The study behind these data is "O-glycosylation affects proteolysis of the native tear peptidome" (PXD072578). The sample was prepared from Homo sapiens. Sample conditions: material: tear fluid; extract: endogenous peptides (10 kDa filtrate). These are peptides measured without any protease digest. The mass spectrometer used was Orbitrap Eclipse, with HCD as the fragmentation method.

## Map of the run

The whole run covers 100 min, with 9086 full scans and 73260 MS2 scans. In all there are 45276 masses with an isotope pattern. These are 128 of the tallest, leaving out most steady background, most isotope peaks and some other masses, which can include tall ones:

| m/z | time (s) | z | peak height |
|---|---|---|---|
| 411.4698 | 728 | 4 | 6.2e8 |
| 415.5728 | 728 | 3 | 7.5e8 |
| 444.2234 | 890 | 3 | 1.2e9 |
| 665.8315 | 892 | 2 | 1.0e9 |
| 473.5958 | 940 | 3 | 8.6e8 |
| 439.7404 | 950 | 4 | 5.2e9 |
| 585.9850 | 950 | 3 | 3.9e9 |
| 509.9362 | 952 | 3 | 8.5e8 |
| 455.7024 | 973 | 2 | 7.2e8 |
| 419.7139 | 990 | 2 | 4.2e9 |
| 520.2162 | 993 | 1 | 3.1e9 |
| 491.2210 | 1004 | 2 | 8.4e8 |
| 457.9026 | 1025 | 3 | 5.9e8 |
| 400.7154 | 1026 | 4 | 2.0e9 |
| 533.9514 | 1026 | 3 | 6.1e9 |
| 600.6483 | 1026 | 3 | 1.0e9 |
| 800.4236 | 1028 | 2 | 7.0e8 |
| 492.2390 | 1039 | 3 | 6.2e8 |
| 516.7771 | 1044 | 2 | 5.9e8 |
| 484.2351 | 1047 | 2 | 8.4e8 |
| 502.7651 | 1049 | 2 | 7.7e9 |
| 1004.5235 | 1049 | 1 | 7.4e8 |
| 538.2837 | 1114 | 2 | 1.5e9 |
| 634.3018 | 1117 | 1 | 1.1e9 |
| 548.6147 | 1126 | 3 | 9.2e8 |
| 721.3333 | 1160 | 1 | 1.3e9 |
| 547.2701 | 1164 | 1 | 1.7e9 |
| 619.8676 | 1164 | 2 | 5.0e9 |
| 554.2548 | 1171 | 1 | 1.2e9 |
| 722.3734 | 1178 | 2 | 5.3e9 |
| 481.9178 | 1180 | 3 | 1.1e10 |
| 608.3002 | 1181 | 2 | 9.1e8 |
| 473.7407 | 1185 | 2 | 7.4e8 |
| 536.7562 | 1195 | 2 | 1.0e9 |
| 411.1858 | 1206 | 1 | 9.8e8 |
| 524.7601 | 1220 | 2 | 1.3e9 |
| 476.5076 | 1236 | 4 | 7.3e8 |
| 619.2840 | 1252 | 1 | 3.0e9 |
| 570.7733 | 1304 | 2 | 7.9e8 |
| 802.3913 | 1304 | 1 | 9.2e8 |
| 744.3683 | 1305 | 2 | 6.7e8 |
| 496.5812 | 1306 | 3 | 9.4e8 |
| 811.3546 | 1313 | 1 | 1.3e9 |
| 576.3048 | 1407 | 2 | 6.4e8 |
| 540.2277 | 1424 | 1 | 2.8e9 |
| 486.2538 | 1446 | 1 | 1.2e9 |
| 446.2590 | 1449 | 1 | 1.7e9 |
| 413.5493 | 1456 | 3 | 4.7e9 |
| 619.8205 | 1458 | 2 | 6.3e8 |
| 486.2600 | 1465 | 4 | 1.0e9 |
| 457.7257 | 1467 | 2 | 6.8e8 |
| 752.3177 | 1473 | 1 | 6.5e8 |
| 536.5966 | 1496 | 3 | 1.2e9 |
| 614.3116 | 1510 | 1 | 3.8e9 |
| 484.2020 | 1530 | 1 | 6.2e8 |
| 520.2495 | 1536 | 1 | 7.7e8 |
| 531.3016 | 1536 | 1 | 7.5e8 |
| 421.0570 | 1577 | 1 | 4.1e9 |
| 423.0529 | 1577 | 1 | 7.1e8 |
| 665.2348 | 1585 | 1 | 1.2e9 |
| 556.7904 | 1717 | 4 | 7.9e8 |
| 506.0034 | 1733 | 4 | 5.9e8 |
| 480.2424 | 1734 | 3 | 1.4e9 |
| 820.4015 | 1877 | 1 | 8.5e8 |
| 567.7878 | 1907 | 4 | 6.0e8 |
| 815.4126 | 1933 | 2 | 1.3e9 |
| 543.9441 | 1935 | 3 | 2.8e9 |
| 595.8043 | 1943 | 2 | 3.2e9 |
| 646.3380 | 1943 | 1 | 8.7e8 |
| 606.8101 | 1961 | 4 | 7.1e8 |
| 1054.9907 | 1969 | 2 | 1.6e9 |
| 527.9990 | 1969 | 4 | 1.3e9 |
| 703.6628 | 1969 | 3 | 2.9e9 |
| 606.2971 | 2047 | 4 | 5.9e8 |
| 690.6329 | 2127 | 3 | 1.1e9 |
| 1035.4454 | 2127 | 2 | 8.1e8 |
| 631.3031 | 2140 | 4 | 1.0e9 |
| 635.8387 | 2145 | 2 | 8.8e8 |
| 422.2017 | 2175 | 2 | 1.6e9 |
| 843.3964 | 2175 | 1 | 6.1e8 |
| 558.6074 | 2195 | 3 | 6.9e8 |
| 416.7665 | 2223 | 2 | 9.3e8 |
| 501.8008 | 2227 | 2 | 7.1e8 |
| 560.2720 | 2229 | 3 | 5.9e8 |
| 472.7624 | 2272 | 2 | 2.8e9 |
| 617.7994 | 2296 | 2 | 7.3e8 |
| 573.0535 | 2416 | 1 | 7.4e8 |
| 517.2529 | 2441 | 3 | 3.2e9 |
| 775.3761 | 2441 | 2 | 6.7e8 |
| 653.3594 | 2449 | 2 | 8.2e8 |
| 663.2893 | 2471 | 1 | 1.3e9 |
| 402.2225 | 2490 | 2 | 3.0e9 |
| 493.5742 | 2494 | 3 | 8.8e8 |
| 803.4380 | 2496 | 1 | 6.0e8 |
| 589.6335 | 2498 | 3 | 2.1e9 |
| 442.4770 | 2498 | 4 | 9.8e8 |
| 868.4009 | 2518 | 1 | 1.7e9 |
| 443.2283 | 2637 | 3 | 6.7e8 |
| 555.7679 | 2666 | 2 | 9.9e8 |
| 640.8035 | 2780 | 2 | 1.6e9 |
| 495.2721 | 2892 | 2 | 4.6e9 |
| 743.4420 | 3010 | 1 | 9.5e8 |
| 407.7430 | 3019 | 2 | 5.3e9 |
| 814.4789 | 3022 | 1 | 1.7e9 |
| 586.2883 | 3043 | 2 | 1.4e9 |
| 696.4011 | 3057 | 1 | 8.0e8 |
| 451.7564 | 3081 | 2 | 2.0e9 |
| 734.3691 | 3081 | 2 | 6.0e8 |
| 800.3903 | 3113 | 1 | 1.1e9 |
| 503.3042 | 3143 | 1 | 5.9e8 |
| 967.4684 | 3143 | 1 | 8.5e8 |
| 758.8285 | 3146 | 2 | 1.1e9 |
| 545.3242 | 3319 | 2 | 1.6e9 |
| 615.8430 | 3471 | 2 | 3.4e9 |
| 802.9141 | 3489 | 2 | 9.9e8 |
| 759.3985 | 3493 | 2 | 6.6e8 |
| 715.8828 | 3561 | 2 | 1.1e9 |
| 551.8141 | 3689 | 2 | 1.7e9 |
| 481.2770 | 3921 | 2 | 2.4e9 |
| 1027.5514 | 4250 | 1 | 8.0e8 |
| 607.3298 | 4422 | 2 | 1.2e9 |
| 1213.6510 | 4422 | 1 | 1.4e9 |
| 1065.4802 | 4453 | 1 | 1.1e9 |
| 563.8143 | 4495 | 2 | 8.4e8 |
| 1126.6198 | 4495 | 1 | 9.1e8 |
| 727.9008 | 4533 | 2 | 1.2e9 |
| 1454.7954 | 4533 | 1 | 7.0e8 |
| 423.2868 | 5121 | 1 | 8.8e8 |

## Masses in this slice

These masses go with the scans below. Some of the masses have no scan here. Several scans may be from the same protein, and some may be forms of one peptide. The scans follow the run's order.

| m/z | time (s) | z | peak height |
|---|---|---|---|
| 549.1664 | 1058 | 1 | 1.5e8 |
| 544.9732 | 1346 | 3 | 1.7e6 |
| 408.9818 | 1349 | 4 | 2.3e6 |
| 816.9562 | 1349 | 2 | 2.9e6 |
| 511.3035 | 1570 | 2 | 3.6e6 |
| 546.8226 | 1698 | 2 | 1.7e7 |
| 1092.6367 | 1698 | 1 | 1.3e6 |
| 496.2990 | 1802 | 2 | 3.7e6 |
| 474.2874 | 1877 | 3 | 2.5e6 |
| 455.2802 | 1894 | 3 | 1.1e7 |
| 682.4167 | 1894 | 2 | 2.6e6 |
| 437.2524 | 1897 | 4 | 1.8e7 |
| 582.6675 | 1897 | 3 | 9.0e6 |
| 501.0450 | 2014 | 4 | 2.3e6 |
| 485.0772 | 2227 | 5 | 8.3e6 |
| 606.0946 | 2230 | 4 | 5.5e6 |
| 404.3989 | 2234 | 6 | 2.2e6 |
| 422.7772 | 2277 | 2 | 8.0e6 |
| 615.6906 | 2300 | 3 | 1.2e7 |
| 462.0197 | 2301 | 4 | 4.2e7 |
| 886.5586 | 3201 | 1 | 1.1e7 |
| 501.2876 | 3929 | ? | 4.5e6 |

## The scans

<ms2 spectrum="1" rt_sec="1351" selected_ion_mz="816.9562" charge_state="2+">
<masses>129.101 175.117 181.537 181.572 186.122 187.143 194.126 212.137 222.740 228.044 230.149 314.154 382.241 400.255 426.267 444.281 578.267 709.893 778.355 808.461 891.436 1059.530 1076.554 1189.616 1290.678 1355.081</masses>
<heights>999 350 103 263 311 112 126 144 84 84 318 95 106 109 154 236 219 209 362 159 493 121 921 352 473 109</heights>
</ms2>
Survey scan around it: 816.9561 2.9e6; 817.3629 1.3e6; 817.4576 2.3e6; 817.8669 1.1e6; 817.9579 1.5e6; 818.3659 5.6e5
Marked peaks: 175.117 [y1 +R] | 578.267 [y4 +KC[Carbamidomethyl]D] | 778.355 [y6 +AE] | 891.436 [y7 +I] | 1076.554 [y9 +GK] | 1189.616 [y10 +L] | 1290.678 [y11 +T] | 709.893 [y12^2 +K] | 444.281 [b4] | 1059.530 [y9-NH3] | 426.267 [b4-H2O] | 187.143 [a2] | 808.461 [parent-NH3^2] | 186.122 [internal-GK] | 212.137 [internal-TK-H2O] | 230.149 [internal-TK] | 400.255 [internal-KTLG]
Top candidate: ITKTLGKIAEKC[Carbamidomethyl]DR
Estimated confidence: secure
From: Secretoglobin family 1D member 1 (SCGB1D1, O95968)

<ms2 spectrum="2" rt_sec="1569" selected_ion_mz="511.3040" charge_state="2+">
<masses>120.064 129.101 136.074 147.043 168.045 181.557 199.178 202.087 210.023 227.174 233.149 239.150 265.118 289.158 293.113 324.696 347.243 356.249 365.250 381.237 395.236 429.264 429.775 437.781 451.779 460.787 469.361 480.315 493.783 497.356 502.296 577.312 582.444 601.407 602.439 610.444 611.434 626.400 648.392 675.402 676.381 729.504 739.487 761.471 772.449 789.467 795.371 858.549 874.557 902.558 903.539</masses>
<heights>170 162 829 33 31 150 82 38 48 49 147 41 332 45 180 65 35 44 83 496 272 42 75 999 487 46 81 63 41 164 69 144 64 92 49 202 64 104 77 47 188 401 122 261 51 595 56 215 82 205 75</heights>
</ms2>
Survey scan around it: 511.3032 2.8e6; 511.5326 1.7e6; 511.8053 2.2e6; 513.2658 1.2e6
Marked peaks: 120.064 [y1 +T] | 233.149 [y2 +I] | 601.407 [y5 +RVL] | 729.504 [y6 +K] | 365.250 [y6^2] | 858.549 [y7 +E] | 429.775 [y7^2] | 293.113 [b2 +YE] | 577.312 [b4 +KR] | 289.158 [b4^2] | 676.381 [b5 +V] | 789.467 [b6 +L] | 395.236 [b6^2] | 902.558 [b7 +I] | 451.779 [b7^2] | 356.249 [y6-H2O^2] | 772.449 [b6-NH3] | 265.118 [a2] | 761.471 [a6] | 874.557 [a7] | 502.296 [parent-H2O^2] | 227.174 [internal-LI] | 497.356 [internal-KRVL] | 136.074 [imm Y]
Top candidate: YEKRVLIT
Estimated confidence: secure
From: Secretoglobin family 1D member 1 (SCGB1D1, O95968)

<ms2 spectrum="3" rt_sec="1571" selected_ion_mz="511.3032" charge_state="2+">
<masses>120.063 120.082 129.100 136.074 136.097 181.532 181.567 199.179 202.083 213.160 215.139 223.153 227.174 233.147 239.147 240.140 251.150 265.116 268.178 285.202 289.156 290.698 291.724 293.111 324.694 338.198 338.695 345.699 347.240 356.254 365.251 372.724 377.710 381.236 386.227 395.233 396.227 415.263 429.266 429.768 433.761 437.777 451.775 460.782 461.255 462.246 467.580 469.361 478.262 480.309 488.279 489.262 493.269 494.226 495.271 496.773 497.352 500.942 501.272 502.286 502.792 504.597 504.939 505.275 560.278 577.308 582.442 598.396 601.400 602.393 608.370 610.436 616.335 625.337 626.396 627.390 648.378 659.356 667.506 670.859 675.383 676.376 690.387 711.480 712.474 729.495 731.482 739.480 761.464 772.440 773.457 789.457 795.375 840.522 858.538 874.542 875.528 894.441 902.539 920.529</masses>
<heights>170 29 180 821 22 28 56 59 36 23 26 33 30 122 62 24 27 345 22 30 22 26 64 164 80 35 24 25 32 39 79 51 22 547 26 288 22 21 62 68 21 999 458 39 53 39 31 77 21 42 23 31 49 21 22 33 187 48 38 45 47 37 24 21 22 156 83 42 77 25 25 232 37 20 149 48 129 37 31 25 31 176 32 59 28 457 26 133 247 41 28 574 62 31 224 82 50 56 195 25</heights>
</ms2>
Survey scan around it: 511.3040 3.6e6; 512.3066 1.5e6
The same precursor as scan 2 and at about the same time. Shared peaks include that scan's b7^2, y1, y2, y5, y6, y6^2, y7 and y7^2.
Marked peaks: 120.063 [y1 +T] | 233.147 [y2 +I] | 601.400 [y5 +RVL] | 729.495 [y6 +K] | 365.251 [y6^2] | 858.538 [y7 +E] | 429.768 [y7^2] | 293.111 [b2 +YE] | 577.308 [b4 +KR] | 289.156 [b4^2] | 676.376 [b5 +V] | 338.695 [b5^2] | 789.457 [b6 +L] | 395.233 [b6^2] | 902.539 [b7 +I] | 451.775 [b7^2] | 215.139 [y2-H2O] | 711.480 [y6-H2O] | 712.474 [y6-NH3] | 840.522 [y7-H2O] | 560.278 [b4-NH3] | 659.356 [b5-NH3] | 772.440 [b6-NH3] | 386.227 [b6-H2O^2] | 265.116 [a2] | 648.378 [a5] | 761.464 [a6] | 874.542 [a7] | 502.792 [parent-NH3^2] | 199.179 [internal-LI-CO] | 213.160 [internal-VL] | 227.174 [internal-LI] | 285.202 [internal-KR] | 497.352 [internal-KRVL] | 136.074 [imm Y]
Top candidate: YEKRVLIT
Estimated confidence: secure
From: Secretoglobin family 1D member 1 (SCGB1D1, O95968)

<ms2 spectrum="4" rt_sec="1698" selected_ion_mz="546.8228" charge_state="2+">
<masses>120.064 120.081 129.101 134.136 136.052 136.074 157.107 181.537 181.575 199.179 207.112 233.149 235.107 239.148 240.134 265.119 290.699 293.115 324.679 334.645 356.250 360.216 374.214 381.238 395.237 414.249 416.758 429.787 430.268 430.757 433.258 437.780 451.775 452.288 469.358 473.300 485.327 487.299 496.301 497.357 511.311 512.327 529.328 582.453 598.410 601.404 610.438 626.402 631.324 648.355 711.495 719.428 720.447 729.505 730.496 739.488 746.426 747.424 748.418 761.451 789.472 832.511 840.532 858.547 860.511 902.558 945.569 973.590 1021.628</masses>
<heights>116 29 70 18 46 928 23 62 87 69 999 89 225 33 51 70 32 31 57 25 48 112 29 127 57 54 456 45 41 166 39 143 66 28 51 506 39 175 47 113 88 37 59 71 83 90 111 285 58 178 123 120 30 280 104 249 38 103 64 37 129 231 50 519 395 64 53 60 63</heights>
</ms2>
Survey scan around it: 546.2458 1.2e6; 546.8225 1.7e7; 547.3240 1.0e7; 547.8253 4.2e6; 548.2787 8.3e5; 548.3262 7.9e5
Relative to scan 2, the neutral mass is about 71.04 Da heavier. Shared peaks include that scan's y1, y2, y5, y6 and y7. Shifted by that mass, divided by the ion's charge: scan 2's b4 to 648.355 (b5 here), b4^2 to 324.679 (b5^2 here), b5 to 747.424 (b6 here), b6 to 860.511 (b7 here), b6^2 to 430.757 (b7^2 here).
Marked peaks: 120.064 [y1 +T] | 233.149 [y2 +I] | 601.404 [y5 +RVL] | 729.505 [y6 +K] | 858.547 [y7 +E] | 1021.628 [y8 +Y] | 511.311 [y8^2] | 235.107 [b2 +AY] | 648.355 [b5 +EKR] | 324.679 [b5^2] | 747.424 [b6 +V] | 374.214 [b6^2] | 860.511 [b7 +L] | 430.757 [b7^2] | 973.590 [b8 +I] | 487.299 [b8^2] | 711.495 [y6-H2O] | 356.250 [y6-H2O^2] | 840.532 [y7-H2O] | 631.324 [b5-NH3] | 207.112 [a2] | 719.428 [a6] | 832.511 [a7] | 265.119 [internal-YE-CO] | 293.115 [internal-YE] | 414.249 [internal-EKR] | 497.357 [internal-KRVL] | 136.074 [imm Y]
Top candidate: AYEKRVLIT
Estimated confidence: secure
From: Secretoglobin family 1D member 1 (SCGB1D1, O95968)

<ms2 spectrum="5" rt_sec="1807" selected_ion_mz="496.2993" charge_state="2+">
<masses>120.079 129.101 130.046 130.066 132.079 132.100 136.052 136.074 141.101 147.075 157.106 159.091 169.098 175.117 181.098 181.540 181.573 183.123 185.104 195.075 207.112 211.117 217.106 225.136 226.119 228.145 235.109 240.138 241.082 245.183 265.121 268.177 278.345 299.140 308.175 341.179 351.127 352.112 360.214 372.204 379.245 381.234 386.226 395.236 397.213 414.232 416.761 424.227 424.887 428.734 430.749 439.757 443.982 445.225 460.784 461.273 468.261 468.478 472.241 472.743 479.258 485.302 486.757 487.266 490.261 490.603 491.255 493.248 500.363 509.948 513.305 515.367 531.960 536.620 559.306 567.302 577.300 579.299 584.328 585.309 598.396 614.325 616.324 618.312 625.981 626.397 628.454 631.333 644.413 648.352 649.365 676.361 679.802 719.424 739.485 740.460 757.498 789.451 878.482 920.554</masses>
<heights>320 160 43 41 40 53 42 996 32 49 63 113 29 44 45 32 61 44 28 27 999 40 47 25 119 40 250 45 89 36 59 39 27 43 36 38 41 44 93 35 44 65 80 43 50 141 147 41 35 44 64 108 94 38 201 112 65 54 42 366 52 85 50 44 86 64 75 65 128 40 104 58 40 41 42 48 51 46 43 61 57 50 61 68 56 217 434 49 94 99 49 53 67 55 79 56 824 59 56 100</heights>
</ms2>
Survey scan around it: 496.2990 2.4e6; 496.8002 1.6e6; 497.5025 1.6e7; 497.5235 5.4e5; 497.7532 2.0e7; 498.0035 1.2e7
Compared with scan 4, the neutral mass is about 101.05 Da lighter. The peaks in common include that scan's b2, b5 and b7^2. Moved by the same mass, divided by the ion's charge: scan 4's y2 to 132.100 (y1 here), y5 to 500.363 (y4 here), y6 to 628.454 (y5 here), y7 to 757.498 (y6 here), y8^2 to 460.784 (y7^2 here).
Marked peaks: 132.100 [y1 +I] | 245.183 [y2 +L] | 500.363 [y4 +RV] | 628.454 [y5 +K] | 757.498 [y6 +E] | 379.245 [y6^2] | 920.554 [y7 +Y] | 460.784 [y7^2] | 235.109 [b2 +AY] | 648.352 [b5 +EKR] | 430.749 [b7^2 +VL] | 739.485 [y6-H2O] | 740.460 [y6-NH3] | 631.333 [b5-NH3] | 207.112 [a2] | 136.074 [imm Y]
Top candidate: AYEKRVLI
Estimated confidence: secure
From: Secretoglobin family 1D member 1 (SCGB1D1, O95968)

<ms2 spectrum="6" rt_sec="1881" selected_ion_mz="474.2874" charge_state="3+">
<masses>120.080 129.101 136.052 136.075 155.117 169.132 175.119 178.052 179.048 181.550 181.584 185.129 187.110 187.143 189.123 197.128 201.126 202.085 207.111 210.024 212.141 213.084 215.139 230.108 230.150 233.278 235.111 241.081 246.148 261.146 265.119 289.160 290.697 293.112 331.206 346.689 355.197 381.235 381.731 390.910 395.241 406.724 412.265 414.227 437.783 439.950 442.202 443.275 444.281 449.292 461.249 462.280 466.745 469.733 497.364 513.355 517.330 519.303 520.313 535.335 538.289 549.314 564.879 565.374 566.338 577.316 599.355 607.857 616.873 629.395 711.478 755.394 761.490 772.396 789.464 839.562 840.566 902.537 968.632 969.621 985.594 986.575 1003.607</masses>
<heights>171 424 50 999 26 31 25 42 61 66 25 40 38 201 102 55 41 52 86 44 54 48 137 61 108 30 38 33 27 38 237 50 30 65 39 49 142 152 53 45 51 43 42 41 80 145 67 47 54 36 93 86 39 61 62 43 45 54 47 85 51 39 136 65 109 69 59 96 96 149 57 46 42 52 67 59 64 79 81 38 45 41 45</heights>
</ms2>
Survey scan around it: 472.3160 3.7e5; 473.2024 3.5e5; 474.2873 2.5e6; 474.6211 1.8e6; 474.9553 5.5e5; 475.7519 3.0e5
Compared with scan 2, this peptide measures about 399.25 Da heavier. The peaks in common include that scan's b2, b4, b4^2, b6, b6^2 and b7. Moved by the same mass, divided by the ion's charge: scan 2's y1 to 519.303 (y5 here), y6^2 to 564.879 (y10^2 here), y7^2 to 629.395 (y11^2 here).
Marked peaks: 189.123 [y2 +LG] | 519.303 [y5 +TKT] | 564.879 [y10^2] | 629.395 [y11^2 +E] | 293.112 [b2 +YE] | 577.316 [b4 +KR] | 289.160 [b4^2] | 789.464 [b6 +VL] | 395.241 [b6^2] | 902.537 [b7 +I] | 1003.607 [b8 +T] | 566.338 [b9^2 +K] | 616.873 [b10^2 +T] | 201.126 [y4-NH3^2] | 985.594 [b8-H2O] | 986.575 [b8-NH3] | 607.857 [b10-H2O^2] | 265.119 [a2] | 549.314 [a4] | 444.281 [internal-ITKT] | 136.075 [imm Y]
Top candidate: YEKRVLITKTLG
Estimated confidence: secure
From: Secretoglobin family 1D member 1 (SCGB1D1, O95968)

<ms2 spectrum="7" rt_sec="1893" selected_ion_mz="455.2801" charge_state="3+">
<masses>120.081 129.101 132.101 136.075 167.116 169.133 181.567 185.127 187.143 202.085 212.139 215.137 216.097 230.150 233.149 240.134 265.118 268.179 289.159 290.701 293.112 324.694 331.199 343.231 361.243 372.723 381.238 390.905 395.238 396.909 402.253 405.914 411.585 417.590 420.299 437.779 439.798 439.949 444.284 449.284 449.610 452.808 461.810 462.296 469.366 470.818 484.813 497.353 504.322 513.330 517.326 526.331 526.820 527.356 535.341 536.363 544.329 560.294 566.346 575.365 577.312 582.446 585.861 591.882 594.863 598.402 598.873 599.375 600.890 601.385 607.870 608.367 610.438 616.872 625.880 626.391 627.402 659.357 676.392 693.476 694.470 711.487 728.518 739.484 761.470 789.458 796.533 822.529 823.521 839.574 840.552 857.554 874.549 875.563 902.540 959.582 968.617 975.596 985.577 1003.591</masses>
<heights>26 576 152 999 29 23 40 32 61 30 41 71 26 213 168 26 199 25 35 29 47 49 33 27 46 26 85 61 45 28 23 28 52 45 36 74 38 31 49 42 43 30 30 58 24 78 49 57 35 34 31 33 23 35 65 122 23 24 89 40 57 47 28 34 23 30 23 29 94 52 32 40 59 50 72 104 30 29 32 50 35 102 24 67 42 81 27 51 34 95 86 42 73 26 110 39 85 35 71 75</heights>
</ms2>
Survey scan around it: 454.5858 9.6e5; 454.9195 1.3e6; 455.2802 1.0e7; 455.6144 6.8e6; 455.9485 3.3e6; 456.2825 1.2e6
Relative to scan 6, the neutral mass is about 57.02 Da lighter. The peaks in common include that scan's b4, b4^2, b6, b6^2, b7, b8, b9^2 and b10^2. Shifted by that mass, divided by the ion's charge: scan 6's y2 to 132.101 (y1 here), y10^2 to 536.363 (y9^2 here), y11^2 to 600.890 (y10^2 here).
Marked peaks: 132.101 [y1 +L] | 233.149 [y2 +T] | 361.243 [y3 +K] | 462.296 [y4 +T] | 536.363 [y9^2] | 600.890 [y10^2 +E] | 293.112 [b2 +YE] | 577.312 [b4 +KR] | 289.159 [b4^2] | 789.458 [b6 +VL] | 395.238 [b6^2] | 902.540 [b7 +I] | 1003.591 [b8 +T] | 566.346 [b9^2 +K] | 616.872 [b10^2 +T] | 215.137 [y2-H2O] | 343.231 [y3-H2O] | 444.284 [y4-H2O] | 527.356 [y9-H2O^2] | 591.882 [y10-H2O^2] | 659.357 [b5-NH3] | 985.577 [b8-H2O] | 607.870 [b10-H2O^2] | 608.367 [b10-NH3^2] | 265.118 [a2] | 761.470 [a6] | 874.549 [a7] | 975.596 [a8] | 449.284 [parent-H2O^3] | 449.610 [parent-NH3^3] | 212.139 [internal-TK-H2O] | 230.150 [internal-TK] | 331.199 [internal-TKT] | 497.353 [internal-KRVL] | 136.075 [imm Y]
Top candidate: YEKRVLITKTL
Estimated confidence: secure
From: Secretoglobin family 1D member 1 (SCGB1D1, O95968)

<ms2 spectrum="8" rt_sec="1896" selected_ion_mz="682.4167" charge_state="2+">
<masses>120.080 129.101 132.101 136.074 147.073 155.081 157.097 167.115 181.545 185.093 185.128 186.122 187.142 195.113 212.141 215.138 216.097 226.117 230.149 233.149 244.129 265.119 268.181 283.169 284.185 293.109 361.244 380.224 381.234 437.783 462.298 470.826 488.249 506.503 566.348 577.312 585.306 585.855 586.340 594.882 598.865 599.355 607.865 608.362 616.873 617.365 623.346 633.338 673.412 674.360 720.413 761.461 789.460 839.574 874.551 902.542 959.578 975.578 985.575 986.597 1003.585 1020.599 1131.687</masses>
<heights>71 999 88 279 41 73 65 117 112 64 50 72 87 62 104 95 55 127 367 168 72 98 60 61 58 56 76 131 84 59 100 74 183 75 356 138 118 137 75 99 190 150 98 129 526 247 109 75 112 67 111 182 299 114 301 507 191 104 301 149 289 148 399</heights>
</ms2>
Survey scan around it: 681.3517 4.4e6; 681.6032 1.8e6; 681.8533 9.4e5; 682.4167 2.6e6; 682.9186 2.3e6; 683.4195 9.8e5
The same neutral mass as scan 7, at another charge and at about the same time. The peaks in common include scan 7's b7, b8, b9^2, b10^2, y1, y2, y3 and y4.
Marked peaks: 132.101 [y1 +L] | 233.149 [y2 +T] | 361.244 [y3 +K] | 462.298 [y4 +T] | 293.109 [b2 +YE] | 577.312 [b4 +KR] | 789.460 [b6 +VL] | 902.542 [b7 +I] | 1003.585 [b8 +T] | 1131.687 [b9 +K] | 566.348 [b9^2] | 616.873 [b10^2 +T] | 215.138 [y2-H2O] | 985.575 [b8-H2O] | 607.865 [b10-H2O^2] | 608.362 [b10-NH3^2] | 265.119 [a2] | 761.461 [a6] | 874.551 [a7] | 673.412 [parent-H2O^2] | 212.141 [internal-TK-H2O] | 230.149 [internal-TK] | 136.074 [imm Y]
Top candidate: YEKRVLITKTL
Estimated confidence: secure
From: Secretoglobin family 1D member 1 (SCGB1D1, O95968)

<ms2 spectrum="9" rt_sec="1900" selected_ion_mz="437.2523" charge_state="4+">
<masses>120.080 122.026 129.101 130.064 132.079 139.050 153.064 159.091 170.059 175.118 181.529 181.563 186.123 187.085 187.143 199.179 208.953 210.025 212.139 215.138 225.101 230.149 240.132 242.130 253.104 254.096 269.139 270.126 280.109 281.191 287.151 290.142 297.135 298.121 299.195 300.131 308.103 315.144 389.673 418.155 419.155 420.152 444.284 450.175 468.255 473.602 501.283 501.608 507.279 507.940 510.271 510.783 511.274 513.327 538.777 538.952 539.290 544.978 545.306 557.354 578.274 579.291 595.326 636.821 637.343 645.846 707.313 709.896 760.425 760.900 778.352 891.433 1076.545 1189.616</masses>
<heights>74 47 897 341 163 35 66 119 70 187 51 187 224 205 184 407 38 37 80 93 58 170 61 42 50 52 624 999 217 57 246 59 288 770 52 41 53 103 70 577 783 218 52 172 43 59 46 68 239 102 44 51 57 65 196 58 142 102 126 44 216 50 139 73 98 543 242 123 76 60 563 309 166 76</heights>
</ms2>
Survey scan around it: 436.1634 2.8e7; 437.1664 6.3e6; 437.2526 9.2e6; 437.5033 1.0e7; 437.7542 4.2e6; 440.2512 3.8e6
Compared with scan 1, the neutral mass is about 113.08 Da heavier. The peaks in common include that scan's y1, y4, y6, y7, y9, y10 and y12^2.
Marked peaks: 175.118 [y1 +R] | 290.142 [y2 +D] | 450.175 [y3 +C[Carbamidomethyl]] | 578.274 [y4 +K] | 707.313 [y5 +E] | 778.352 [y6 +A] | 389.673 [y6^2] | 891.433 [y7 +I] | 510.271 [y8^2 +K] | 1076.545 [y9 +G] | 538.777 [y9^2] | 1189.616 [y10 +L] | 595.326 [y10^2] | 645.846 [y11^2 +T] | 709.896 [y12^2 +K] | 473.602 [y12^3] | 760.425 [y13^2 +T] | 507.279 [y13^3] | 544.978 [y14^3 +I] | 637.343 [y11-NH3^2] | 199.179 [a2] | 444.284 [internal-ITKT]
Top candidate: LITKTLGKIAEKC[Carbamidomethyl]DR
Estimated confidence: secure
From: Secretoglobin family 1D member 1 (SCGB1D1, O95968)

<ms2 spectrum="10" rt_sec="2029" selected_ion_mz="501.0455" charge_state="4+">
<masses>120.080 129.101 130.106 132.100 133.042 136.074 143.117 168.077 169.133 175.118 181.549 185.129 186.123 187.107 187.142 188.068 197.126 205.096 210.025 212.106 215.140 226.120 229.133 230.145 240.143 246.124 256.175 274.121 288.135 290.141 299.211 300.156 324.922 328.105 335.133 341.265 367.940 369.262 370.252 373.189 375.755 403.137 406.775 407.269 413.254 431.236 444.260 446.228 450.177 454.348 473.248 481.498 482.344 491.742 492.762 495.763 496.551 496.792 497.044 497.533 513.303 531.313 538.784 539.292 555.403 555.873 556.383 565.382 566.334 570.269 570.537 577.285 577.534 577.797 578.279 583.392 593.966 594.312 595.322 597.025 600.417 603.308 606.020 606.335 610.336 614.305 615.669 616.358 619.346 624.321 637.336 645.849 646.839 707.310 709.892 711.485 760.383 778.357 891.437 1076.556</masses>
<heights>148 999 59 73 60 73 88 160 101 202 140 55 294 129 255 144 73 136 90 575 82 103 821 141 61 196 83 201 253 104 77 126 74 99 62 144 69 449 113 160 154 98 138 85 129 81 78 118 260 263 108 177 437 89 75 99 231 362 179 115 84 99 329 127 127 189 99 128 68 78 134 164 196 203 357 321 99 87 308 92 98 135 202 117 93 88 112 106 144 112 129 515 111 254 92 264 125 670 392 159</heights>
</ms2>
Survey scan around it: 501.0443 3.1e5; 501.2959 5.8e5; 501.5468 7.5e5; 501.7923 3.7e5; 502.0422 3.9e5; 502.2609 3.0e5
Against scan 9, the neutral mass is about 255.17 Da heavier. Recurring here: scan 9's y5, y6, y7, y9, y9^2, y10^2, y11^2 and y12^2.
Marked peaks: 175.118 [y1 +R] | 290.141 [y2 +D] | 450.177 [y3 +C[Carbamidomethyl]] | 578.279 [y4 +K] | 707.310 [y5 +E] | 778.357 [y6 +A] | 891.437 [y7 +I] | 446.228 [y7^2] | 1076.556 [y9 +GK] | 538.784 [y9^2] | 595.322 [y10^2 +L] | 645.849 [y11^2 +T] | 709.892 [y12^2 +K] | 256.175 [b2 +RV] | 369.262 [b3 +L] | 482.344 [b4 +I] | 583.392 [b5 +T] | 711.485 [b6 +K] | 406.775 [b7^2 +T] | 555.873 [b10^2 +LGK] | 637.336 [y11-NH3^2] | 120.080 [b2-NH3^2] | 565.382 [b5-H2O] | 341.265 [a3] | 454.348 [a4] | 496.551 [parent-H2O^4] | 496.792 [parent-NH3^4] | 299.211 [internal-LGK] | 133.042 [imm C(cam)] | 497.044 [parent-NH3^4 iso1]
Top candidate: RVLITKTLGKIAEKC[Carbamidomethyl]DR
Estimated confidence: secure
From: Secretoglobin family 1D member 1 (SCGB1D1, O95968)

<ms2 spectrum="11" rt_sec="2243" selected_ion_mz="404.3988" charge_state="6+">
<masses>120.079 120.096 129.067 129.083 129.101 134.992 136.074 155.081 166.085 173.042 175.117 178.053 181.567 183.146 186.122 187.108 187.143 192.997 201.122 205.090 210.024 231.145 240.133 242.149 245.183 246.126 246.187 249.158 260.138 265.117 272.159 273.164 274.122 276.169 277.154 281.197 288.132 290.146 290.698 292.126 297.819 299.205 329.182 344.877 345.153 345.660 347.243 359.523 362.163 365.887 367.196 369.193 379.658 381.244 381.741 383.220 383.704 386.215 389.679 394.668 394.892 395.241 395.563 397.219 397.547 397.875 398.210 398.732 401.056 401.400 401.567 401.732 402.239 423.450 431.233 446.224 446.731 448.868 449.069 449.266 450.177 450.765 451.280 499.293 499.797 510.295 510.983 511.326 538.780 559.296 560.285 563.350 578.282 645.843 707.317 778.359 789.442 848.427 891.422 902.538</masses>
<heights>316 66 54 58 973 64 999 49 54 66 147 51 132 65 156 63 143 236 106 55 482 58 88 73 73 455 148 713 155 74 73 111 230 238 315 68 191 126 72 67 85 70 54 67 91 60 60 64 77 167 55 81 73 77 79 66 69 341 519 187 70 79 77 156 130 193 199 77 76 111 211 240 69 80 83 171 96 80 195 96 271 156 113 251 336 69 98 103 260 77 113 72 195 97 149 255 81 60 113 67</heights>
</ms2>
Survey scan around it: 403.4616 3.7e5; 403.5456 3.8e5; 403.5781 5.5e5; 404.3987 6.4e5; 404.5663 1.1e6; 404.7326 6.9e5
Compared with scan 10, this peptide measures about 420.20 Da heavier. Shared peaks include that scan's y3, y4, y5, y6, y7, y7^2, y9^2 and y11^2. Shifted by that mass: that scan's b4 to 902.538 (b7 here).
Marked peaks: 175.117 [y1 +R] | 290.146 [y2 +D] | 450.177 [y3 +C[Carbamidomethyl]] | 578.282 [y4 +K] | 707.317 [y5 +E] | 778.359 [y6 +A] | 389.679 [y6^2] | 891.422 [y7 +I] | 446.224 [y7^2] | 297.819 [y7^3] | 538.780 [y9^2 +GK] | 359.523 [y9^3] | 397.219 [y10^3 +L] | 645.843 [y11^2 +T] | 395.241 [b6^2] | 902.538 [b7 +I] | 510.983 [b13^3] | 345.153 [y5-H2O^2] | 559.296 [b4-H2O] | 560.285 [b4-NH3] | 265.117 [a2] | 401.400 [parent-H2O^6] | 401.567 [parent-NH3^6] | 272.159 [internal-TLG] | 329.182 [internal-AEK] | 136.074 [imm Y] | 401.732 [parent-NH3^6 iso1]
Top candidate: YEKRVLITKTLGKIAEKC[Carbamidomethyl]DR
Estimated confidence: secure
From: Secretoglobin family 1D member 1 (SCGB1D1, O95968)

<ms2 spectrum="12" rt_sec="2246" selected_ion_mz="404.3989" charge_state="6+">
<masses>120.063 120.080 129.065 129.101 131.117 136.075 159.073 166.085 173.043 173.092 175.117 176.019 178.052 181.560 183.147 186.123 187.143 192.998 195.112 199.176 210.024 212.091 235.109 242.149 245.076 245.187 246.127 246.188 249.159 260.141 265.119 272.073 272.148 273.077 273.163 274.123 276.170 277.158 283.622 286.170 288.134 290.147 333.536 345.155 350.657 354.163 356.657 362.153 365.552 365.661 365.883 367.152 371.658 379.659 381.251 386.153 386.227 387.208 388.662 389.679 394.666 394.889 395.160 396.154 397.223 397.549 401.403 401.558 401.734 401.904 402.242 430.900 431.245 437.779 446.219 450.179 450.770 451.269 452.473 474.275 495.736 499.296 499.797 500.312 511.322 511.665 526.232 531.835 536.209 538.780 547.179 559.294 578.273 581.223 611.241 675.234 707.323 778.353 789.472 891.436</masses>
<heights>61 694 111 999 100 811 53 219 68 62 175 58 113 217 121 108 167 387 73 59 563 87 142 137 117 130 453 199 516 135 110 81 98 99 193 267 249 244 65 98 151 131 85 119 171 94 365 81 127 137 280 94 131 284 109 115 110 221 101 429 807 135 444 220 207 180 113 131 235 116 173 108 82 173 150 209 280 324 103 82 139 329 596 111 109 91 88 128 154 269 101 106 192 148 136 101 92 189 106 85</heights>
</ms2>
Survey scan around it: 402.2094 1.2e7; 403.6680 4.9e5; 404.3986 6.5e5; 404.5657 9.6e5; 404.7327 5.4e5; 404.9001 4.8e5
Same precursor as scan 11 and at about the same time. The peaks in common include that scan's y4, y5, y6, y6^2, y7, y7^2, y9^2 and y10^3.
Marked peaks: 175.117 [y1 +R] | 290.147 [y2 +D] | 450.179 [y3 +C[Carbamidomethyl]] | 578.273 [y4 +K] | 707.323 [y5 +E] | 354.163 [y5^2] | 778.353 [y6 +A] | 389.679 [y6^2] | 891.436 [y7 +I] | 446.219 [y7^2] | 538.780 [y9^2 +GK] | 397.223 [y10^3 +L] | 430.900 [y11^3 +T] | 789.472 [b6] | 345.155 [y5-H2O^2] | 559.294 [b4-H2O] | 386.227 [b6-H2O^2] | 265.119 [a2] | 401.403 [parent-H2O^6] | 401.558 [parent-NH3^6] | 136.075 [imm Y]
Top candidate: YEKRVLITKTLGKIAEKC[Carbamidomethyl]DR
Estimated confidence: secure
From: Secretoglobin family 1D member 1 (SCGB1D1, O95968)

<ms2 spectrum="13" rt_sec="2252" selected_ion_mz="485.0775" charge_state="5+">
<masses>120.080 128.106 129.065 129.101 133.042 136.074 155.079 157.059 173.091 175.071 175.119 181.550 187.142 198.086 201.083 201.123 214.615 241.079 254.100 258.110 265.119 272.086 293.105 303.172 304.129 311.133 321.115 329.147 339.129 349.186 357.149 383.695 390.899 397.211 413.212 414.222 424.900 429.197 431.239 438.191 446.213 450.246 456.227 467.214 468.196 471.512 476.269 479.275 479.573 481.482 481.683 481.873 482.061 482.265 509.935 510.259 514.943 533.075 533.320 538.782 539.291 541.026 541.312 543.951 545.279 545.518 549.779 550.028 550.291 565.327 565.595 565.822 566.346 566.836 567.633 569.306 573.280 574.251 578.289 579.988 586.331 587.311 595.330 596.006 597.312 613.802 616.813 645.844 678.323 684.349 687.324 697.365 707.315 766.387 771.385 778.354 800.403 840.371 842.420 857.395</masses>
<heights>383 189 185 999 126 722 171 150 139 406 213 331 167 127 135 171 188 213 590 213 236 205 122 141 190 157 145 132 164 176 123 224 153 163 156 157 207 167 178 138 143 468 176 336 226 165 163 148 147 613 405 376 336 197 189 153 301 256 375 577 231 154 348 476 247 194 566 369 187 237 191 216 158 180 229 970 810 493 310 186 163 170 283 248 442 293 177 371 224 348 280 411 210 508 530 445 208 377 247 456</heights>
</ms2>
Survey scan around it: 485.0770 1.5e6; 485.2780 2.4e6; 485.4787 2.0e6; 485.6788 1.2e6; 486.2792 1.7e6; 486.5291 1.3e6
The same neutral mass as scan 12, in a different charge state and at about the same time. Shared peaks include scan 12's y1, y5, y6, y7^2 and y9^2.
Marked peaks: 175.119 [y1 +R] | 707.315 [y5] | 778.354 [y6 +A] | 446.213 [y7^2 +I] | 510.259 [y8^2 +K] | 538.782 [y9^2 +G] | 595.330 [y10^2 +L] | 397.211 [y10^3] | 645.844 [y11^2 +T] | 566.346 [b9^2] | 265.119 [a2] | 481.482 [parent-H2O^5] | 481.683 [parent-NH3^5] | 133.042 [imm C(cam)] | 136.074 [imm Y]
Top candidate: YEKRVLITKTLGKIAEKC[Carbamidomethyl]DR
Estimated confidence: probable
From: Secretoglobin family 1D member 1 (SCGB1D1, O95968)

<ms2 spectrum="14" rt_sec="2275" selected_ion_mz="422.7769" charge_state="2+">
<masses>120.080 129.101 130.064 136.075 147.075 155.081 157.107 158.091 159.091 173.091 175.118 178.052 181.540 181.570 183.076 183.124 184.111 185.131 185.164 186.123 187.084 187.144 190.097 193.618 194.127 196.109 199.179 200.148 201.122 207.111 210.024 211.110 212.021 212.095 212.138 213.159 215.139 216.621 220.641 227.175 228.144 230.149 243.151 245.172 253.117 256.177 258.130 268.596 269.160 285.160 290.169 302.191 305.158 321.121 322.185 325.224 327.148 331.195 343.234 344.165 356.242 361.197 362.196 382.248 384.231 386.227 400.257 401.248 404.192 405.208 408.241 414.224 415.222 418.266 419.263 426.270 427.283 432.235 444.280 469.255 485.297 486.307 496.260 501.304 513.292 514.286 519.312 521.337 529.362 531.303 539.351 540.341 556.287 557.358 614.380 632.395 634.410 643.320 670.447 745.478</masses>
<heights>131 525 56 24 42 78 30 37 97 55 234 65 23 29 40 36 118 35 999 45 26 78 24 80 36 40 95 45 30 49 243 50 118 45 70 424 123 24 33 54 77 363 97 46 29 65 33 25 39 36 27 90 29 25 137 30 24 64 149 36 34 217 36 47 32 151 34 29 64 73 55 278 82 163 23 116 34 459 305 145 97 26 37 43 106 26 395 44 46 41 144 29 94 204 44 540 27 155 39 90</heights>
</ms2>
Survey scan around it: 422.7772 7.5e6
Marked peaks: 290.169 [y3 +TLG] | 418.266 [y4 +K] | 519.312 [y5 +T] | 632.395 [y6 +I] | 745.478 [y7 +L] | 213.159 [b2 +VL] | 400.257 [y4-H2O] | 201.122 [y4-NH3^2] | 501.304 [y5-H2O] | 614.380 [y6-H2O] | 185.164 [a2] | 325.224 [internal-ITK-H2O] | 331.195 [internal-TKT] | 343.234 [internal-ITK] | 444.280 [internal-ITKT]
Top candidate: VLITKTLG
Estimated confidence: probable
From: Secretoglobin family 1D member 1 (SCGB1D1, O95968)

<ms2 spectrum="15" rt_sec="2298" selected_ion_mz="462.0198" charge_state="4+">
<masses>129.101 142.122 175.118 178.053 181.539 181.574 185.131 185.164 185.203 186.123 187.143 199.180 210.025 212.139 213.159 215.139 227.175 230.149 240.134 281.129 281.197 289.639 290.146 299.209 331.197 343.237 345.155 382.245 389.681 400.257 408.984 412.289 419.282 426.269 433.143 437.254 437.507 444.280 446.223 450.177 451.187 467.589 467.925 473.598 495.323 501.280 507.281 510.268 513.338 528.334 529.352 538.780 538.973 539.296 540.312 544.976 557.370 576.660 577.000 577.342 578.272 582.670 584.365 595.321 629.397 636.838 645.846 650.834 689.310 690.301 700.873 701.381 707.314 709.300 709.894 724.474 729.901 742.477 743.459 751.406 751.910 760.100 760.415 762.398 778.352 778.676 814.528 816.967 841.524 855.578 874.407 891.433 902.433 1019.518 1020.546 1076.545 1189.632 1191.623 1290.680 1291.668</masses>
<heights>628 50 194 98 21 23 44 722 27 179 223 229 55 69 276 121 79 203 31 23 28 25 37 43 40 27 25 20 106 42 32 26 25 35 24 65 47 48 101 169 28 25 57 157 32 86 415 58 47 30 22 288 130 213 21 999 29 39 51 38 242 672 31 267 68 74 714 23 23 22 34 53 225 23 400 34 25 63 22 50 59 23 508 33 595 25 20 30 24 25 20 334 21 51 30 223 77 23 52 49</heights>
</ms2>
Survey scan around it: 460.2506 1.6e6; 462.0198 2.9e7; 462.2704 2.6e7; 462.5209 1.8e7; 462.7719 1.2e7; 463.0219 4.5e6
Compared with scan 9, the neutral mass is about 99.07 Da heavier. Recurring here: scan 9's y10, y10^2, y11^2, y12^2, y12^3, y13^2, y13^3 and y14^3.
Marked peaks: 175.118 [y1 +R] | 290.146 [y2 +D] | 450.177 [y3 +C[Carbamidomethyl]] | 578.272 [y4 +K] | 289.639 [y4^2] | 707.314 [y5 +E] | 778.352 [y6 +A] | 389.681 [y6^2] | 891.433 [y7 +I] | 446.223 [y7^2] | 1019.518 [y8 +K] | 510.268 [y8^2] | 1076.545 [y9 +G] | 538.780 [y9^2] | 1189.632 [y10 +L] | 595.321 [y10^2] | 1290.680 [y11 +T] | 645.846 [y11^2] | 709.894 [y12^2 +K] | 473.598 [y12^3] | 760.415 [y13^2 +T] | 507.281 [y13^3] | 816.967 [y14^2 +I] | 544.976 [y14^3] | 408.984 [y14^4] | 582.670 [y15^3 +L] | 437.254 [y15^4] | 213.159 [b2 +VL] | 281.129 [y4-NH3^2] | 689.310 [y5-H2O] | 345.155 [y5-H2O^2] | 874.407 [y7-NH3] | 636.838 [y11-H2O^2] | 701.381 [y12-NH3^2] | 751.406 [y13-H2O^2] | 751.910 [y13-NH3^2] | 185.164 [a2] | 185.131 [internal-IA] | 186.123 [internal-GK] | 187.143 [internal-IT-CO] | 199.180 [internal-LI-CO] | 212.139 [internal-TK-H2O] | 215.139 [internal-IT] | 227.175 [internal-LI] | 230.149 [internal-TK] | 299.209 [internal-LGK] | 331.197 [internal-TKT] | 343.237 [internal-ITK] | 400.257 [internal-KTLG] | 412.289 [internal-LGKI] | 444.280 [internal-ITKT] | 437.507 [y15^4 iso1]
Top candidate: VLITKTLGKIAEKC[Carbamidomethyl]DR
Estimated confidence: secure
From: Secretoglobin family 1D member 1 (SCGB1D1, O95968)

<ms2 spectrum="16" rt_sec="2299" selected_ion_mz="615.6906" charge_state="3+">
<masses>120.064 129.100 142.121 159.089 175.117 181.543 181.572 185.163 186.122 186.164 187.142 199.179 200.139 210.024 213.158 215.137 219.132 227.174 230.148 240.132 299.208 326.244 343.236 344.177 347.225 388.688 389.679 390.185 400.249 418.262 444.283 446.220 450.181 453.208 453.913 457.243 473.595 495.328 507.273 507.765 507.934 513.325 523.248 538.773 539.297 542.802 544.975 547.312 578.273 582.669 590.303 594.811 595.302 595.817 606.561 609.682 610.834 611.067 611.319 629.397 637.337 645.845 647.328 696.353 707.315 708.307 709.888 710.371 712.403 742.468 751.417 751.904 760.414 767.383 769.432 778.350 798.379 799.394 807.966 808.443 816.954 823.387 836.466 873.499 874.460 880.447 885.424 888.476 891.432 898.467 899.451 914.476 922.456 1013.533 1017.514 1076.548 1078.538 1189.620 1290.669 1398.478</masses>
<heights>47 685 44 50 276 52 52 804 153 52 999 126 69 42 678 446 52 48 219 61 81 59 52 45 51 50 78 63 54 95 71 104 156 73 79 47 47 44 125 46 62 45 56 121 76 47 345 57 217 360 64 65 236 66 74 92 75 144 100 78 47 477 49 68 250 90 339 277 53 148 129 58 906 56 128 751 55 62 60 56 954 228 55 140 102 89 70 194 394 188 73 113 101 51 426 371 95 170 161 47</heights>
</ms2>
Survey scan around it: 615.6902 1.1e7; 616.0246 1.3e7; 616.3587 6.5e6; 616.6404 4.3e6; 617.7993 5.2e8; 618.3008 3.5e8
Same neutral mass as scan 15, in a different charge state and at about the same time. Recurring here: that scan's y10, y11, y11^2, y12^2, y13^2, y14^2, y14^3 and y15^3.
Marked peaks: 175.117 [y1 +R] | 450.181 [y3 +C[Carbamidomethyl]D] | 578.273 [y4 +K] | 707.315 [y5 +E] | 778.350 [y6 +A] | 389.679 [y6^2] | 891.432 [y7 +I] | 446.220 [y7^2] | 1076.548 [y9 +GK] | 538.773 [y9^2] | 1189.620 [y10 +L] | 1290.669 [y11 +T] | 645.845 [y11^2] | 709.888 [y12^2 +K] | 760.414 [y13^2 +T] | 816.954 [y14^2 +I] | 544.975 [y14^3] | 873.499 [y15^2 +L] | 582.669 [y15^3] | 213.158 [b2 +VL] | 326.244 [b3 +I] | 637.337 [y11-NH3^2] | 751.417 [y13-H2O^2] | 751.904 [y13-NH3^2] | 807.966 [y14-H2O^2] | 808.443 [y14-NH3^2] | 185.163 [a2] | 609.682 [parent-H2O^3] | 186.122 [internal-GK] | 199.179 [internal-LI-CO] | 227.174 [internal-LI] | 230.148 [internal-TK] | 299.208 [internal-LGK] | 444.283 [internal-ITKT] | 186.164 [a2 iso1]
Top candidate: VLITKTLGKIAEKC[Carbamidomethyl]DR
Estimated confidence: secure
From: Secretoglobin family 1D member 1 (SCGB1D1, O95968)
Probably mixed in: TLEGGNLEAKVT [z=2] - 120.064 [y1] | 215.137 [b2] | 219.132 [y2] | 347.225 [y3] | 418.262 [y4] | 885.424 [b9] | 888.476 [y9] | 1017.514 [y10]

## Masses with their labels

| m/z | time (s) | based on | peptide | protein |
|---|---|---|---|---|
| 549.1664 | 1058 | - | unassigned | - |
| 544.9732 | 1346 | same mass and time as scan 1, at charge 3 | ITKTLGKIAEKC[Carbamidomethyl]DR | SCGB1D1 |
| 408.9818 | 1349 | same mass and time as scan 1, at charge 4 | ITKTLGKIAEKC[Carbamidomethyl]DR | SCGB1D1 |
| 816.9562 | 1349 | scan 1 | ITKTLGKIAEKC[Carbamidomethyl]DR | SCGB1D1 |
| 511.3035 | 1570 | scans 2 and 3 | YEKRVLIT | SCGB1D1 |
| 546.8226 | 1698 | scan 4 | AYEKRVLIT | SCGB1D1 |
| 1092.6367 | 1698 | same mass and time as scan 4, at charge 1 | AYEKRVLIT | SCGB1D1 |
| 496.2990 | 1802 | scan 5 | AYEKRVLI | SCGB1D1 |
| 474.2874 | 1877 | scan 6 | YEKRVLITKTLG | SCGB1D1 |
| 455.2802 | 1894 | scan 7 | YEKRVLITKTL | SCGB1D1 |
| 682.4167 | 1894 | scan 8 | YEKRVLITKTL | SCGB1D1 |
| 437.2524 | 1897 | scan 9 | LITKTLGKIAEKC[Carbamidomethyl]DR | SCGB1D1 |
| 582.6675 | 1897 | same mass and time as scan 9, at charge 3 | LITKTLGKIAEKC[Carbamidomethyl]DR | SCGB1D1 |
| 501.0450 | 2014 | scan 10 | RVLITKTLGKIAEKC[Carbamidomethyl]DR | SCGB1D1 |
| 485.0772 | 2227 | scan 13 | YEKRVLITKTLGKIAEKC[Carbamidomethyl]DR | SCGB1D1 |
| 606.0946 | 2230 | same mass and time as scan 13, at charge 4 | YEKRVLITKTLGKIAEKC[Carbamidomethyl]DR | SCGB1D1 |
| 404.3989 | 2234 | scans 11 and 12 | YEKRVLITKTLGKIAEKC[Carbamidomethyl]DR | SCGB1D1 |
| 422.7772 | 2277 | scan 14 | VLITKTLG | SCGB1D1 |
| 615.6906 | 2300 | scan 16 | VLITKTLGKIAEKC[Carbamidomethyl]DR | SCGB1D1 |
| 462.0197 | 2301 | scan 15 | VLITKTLGKIAEKC[Carbamidomethyl]DR | SCGB1D1 |
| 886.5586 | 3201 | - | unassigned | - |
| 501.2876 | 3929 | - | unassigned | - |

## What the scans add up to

- Scans 1, 2, 3, 4, 5, 6, 7, 8, 9, 10, 11, 12, 13, 14, 15 and 16: 11 peptides of Secretoglobin family 1D member 1 (SCGB1D1, O95968). These scans cover residues 70-90 of its 90 residues.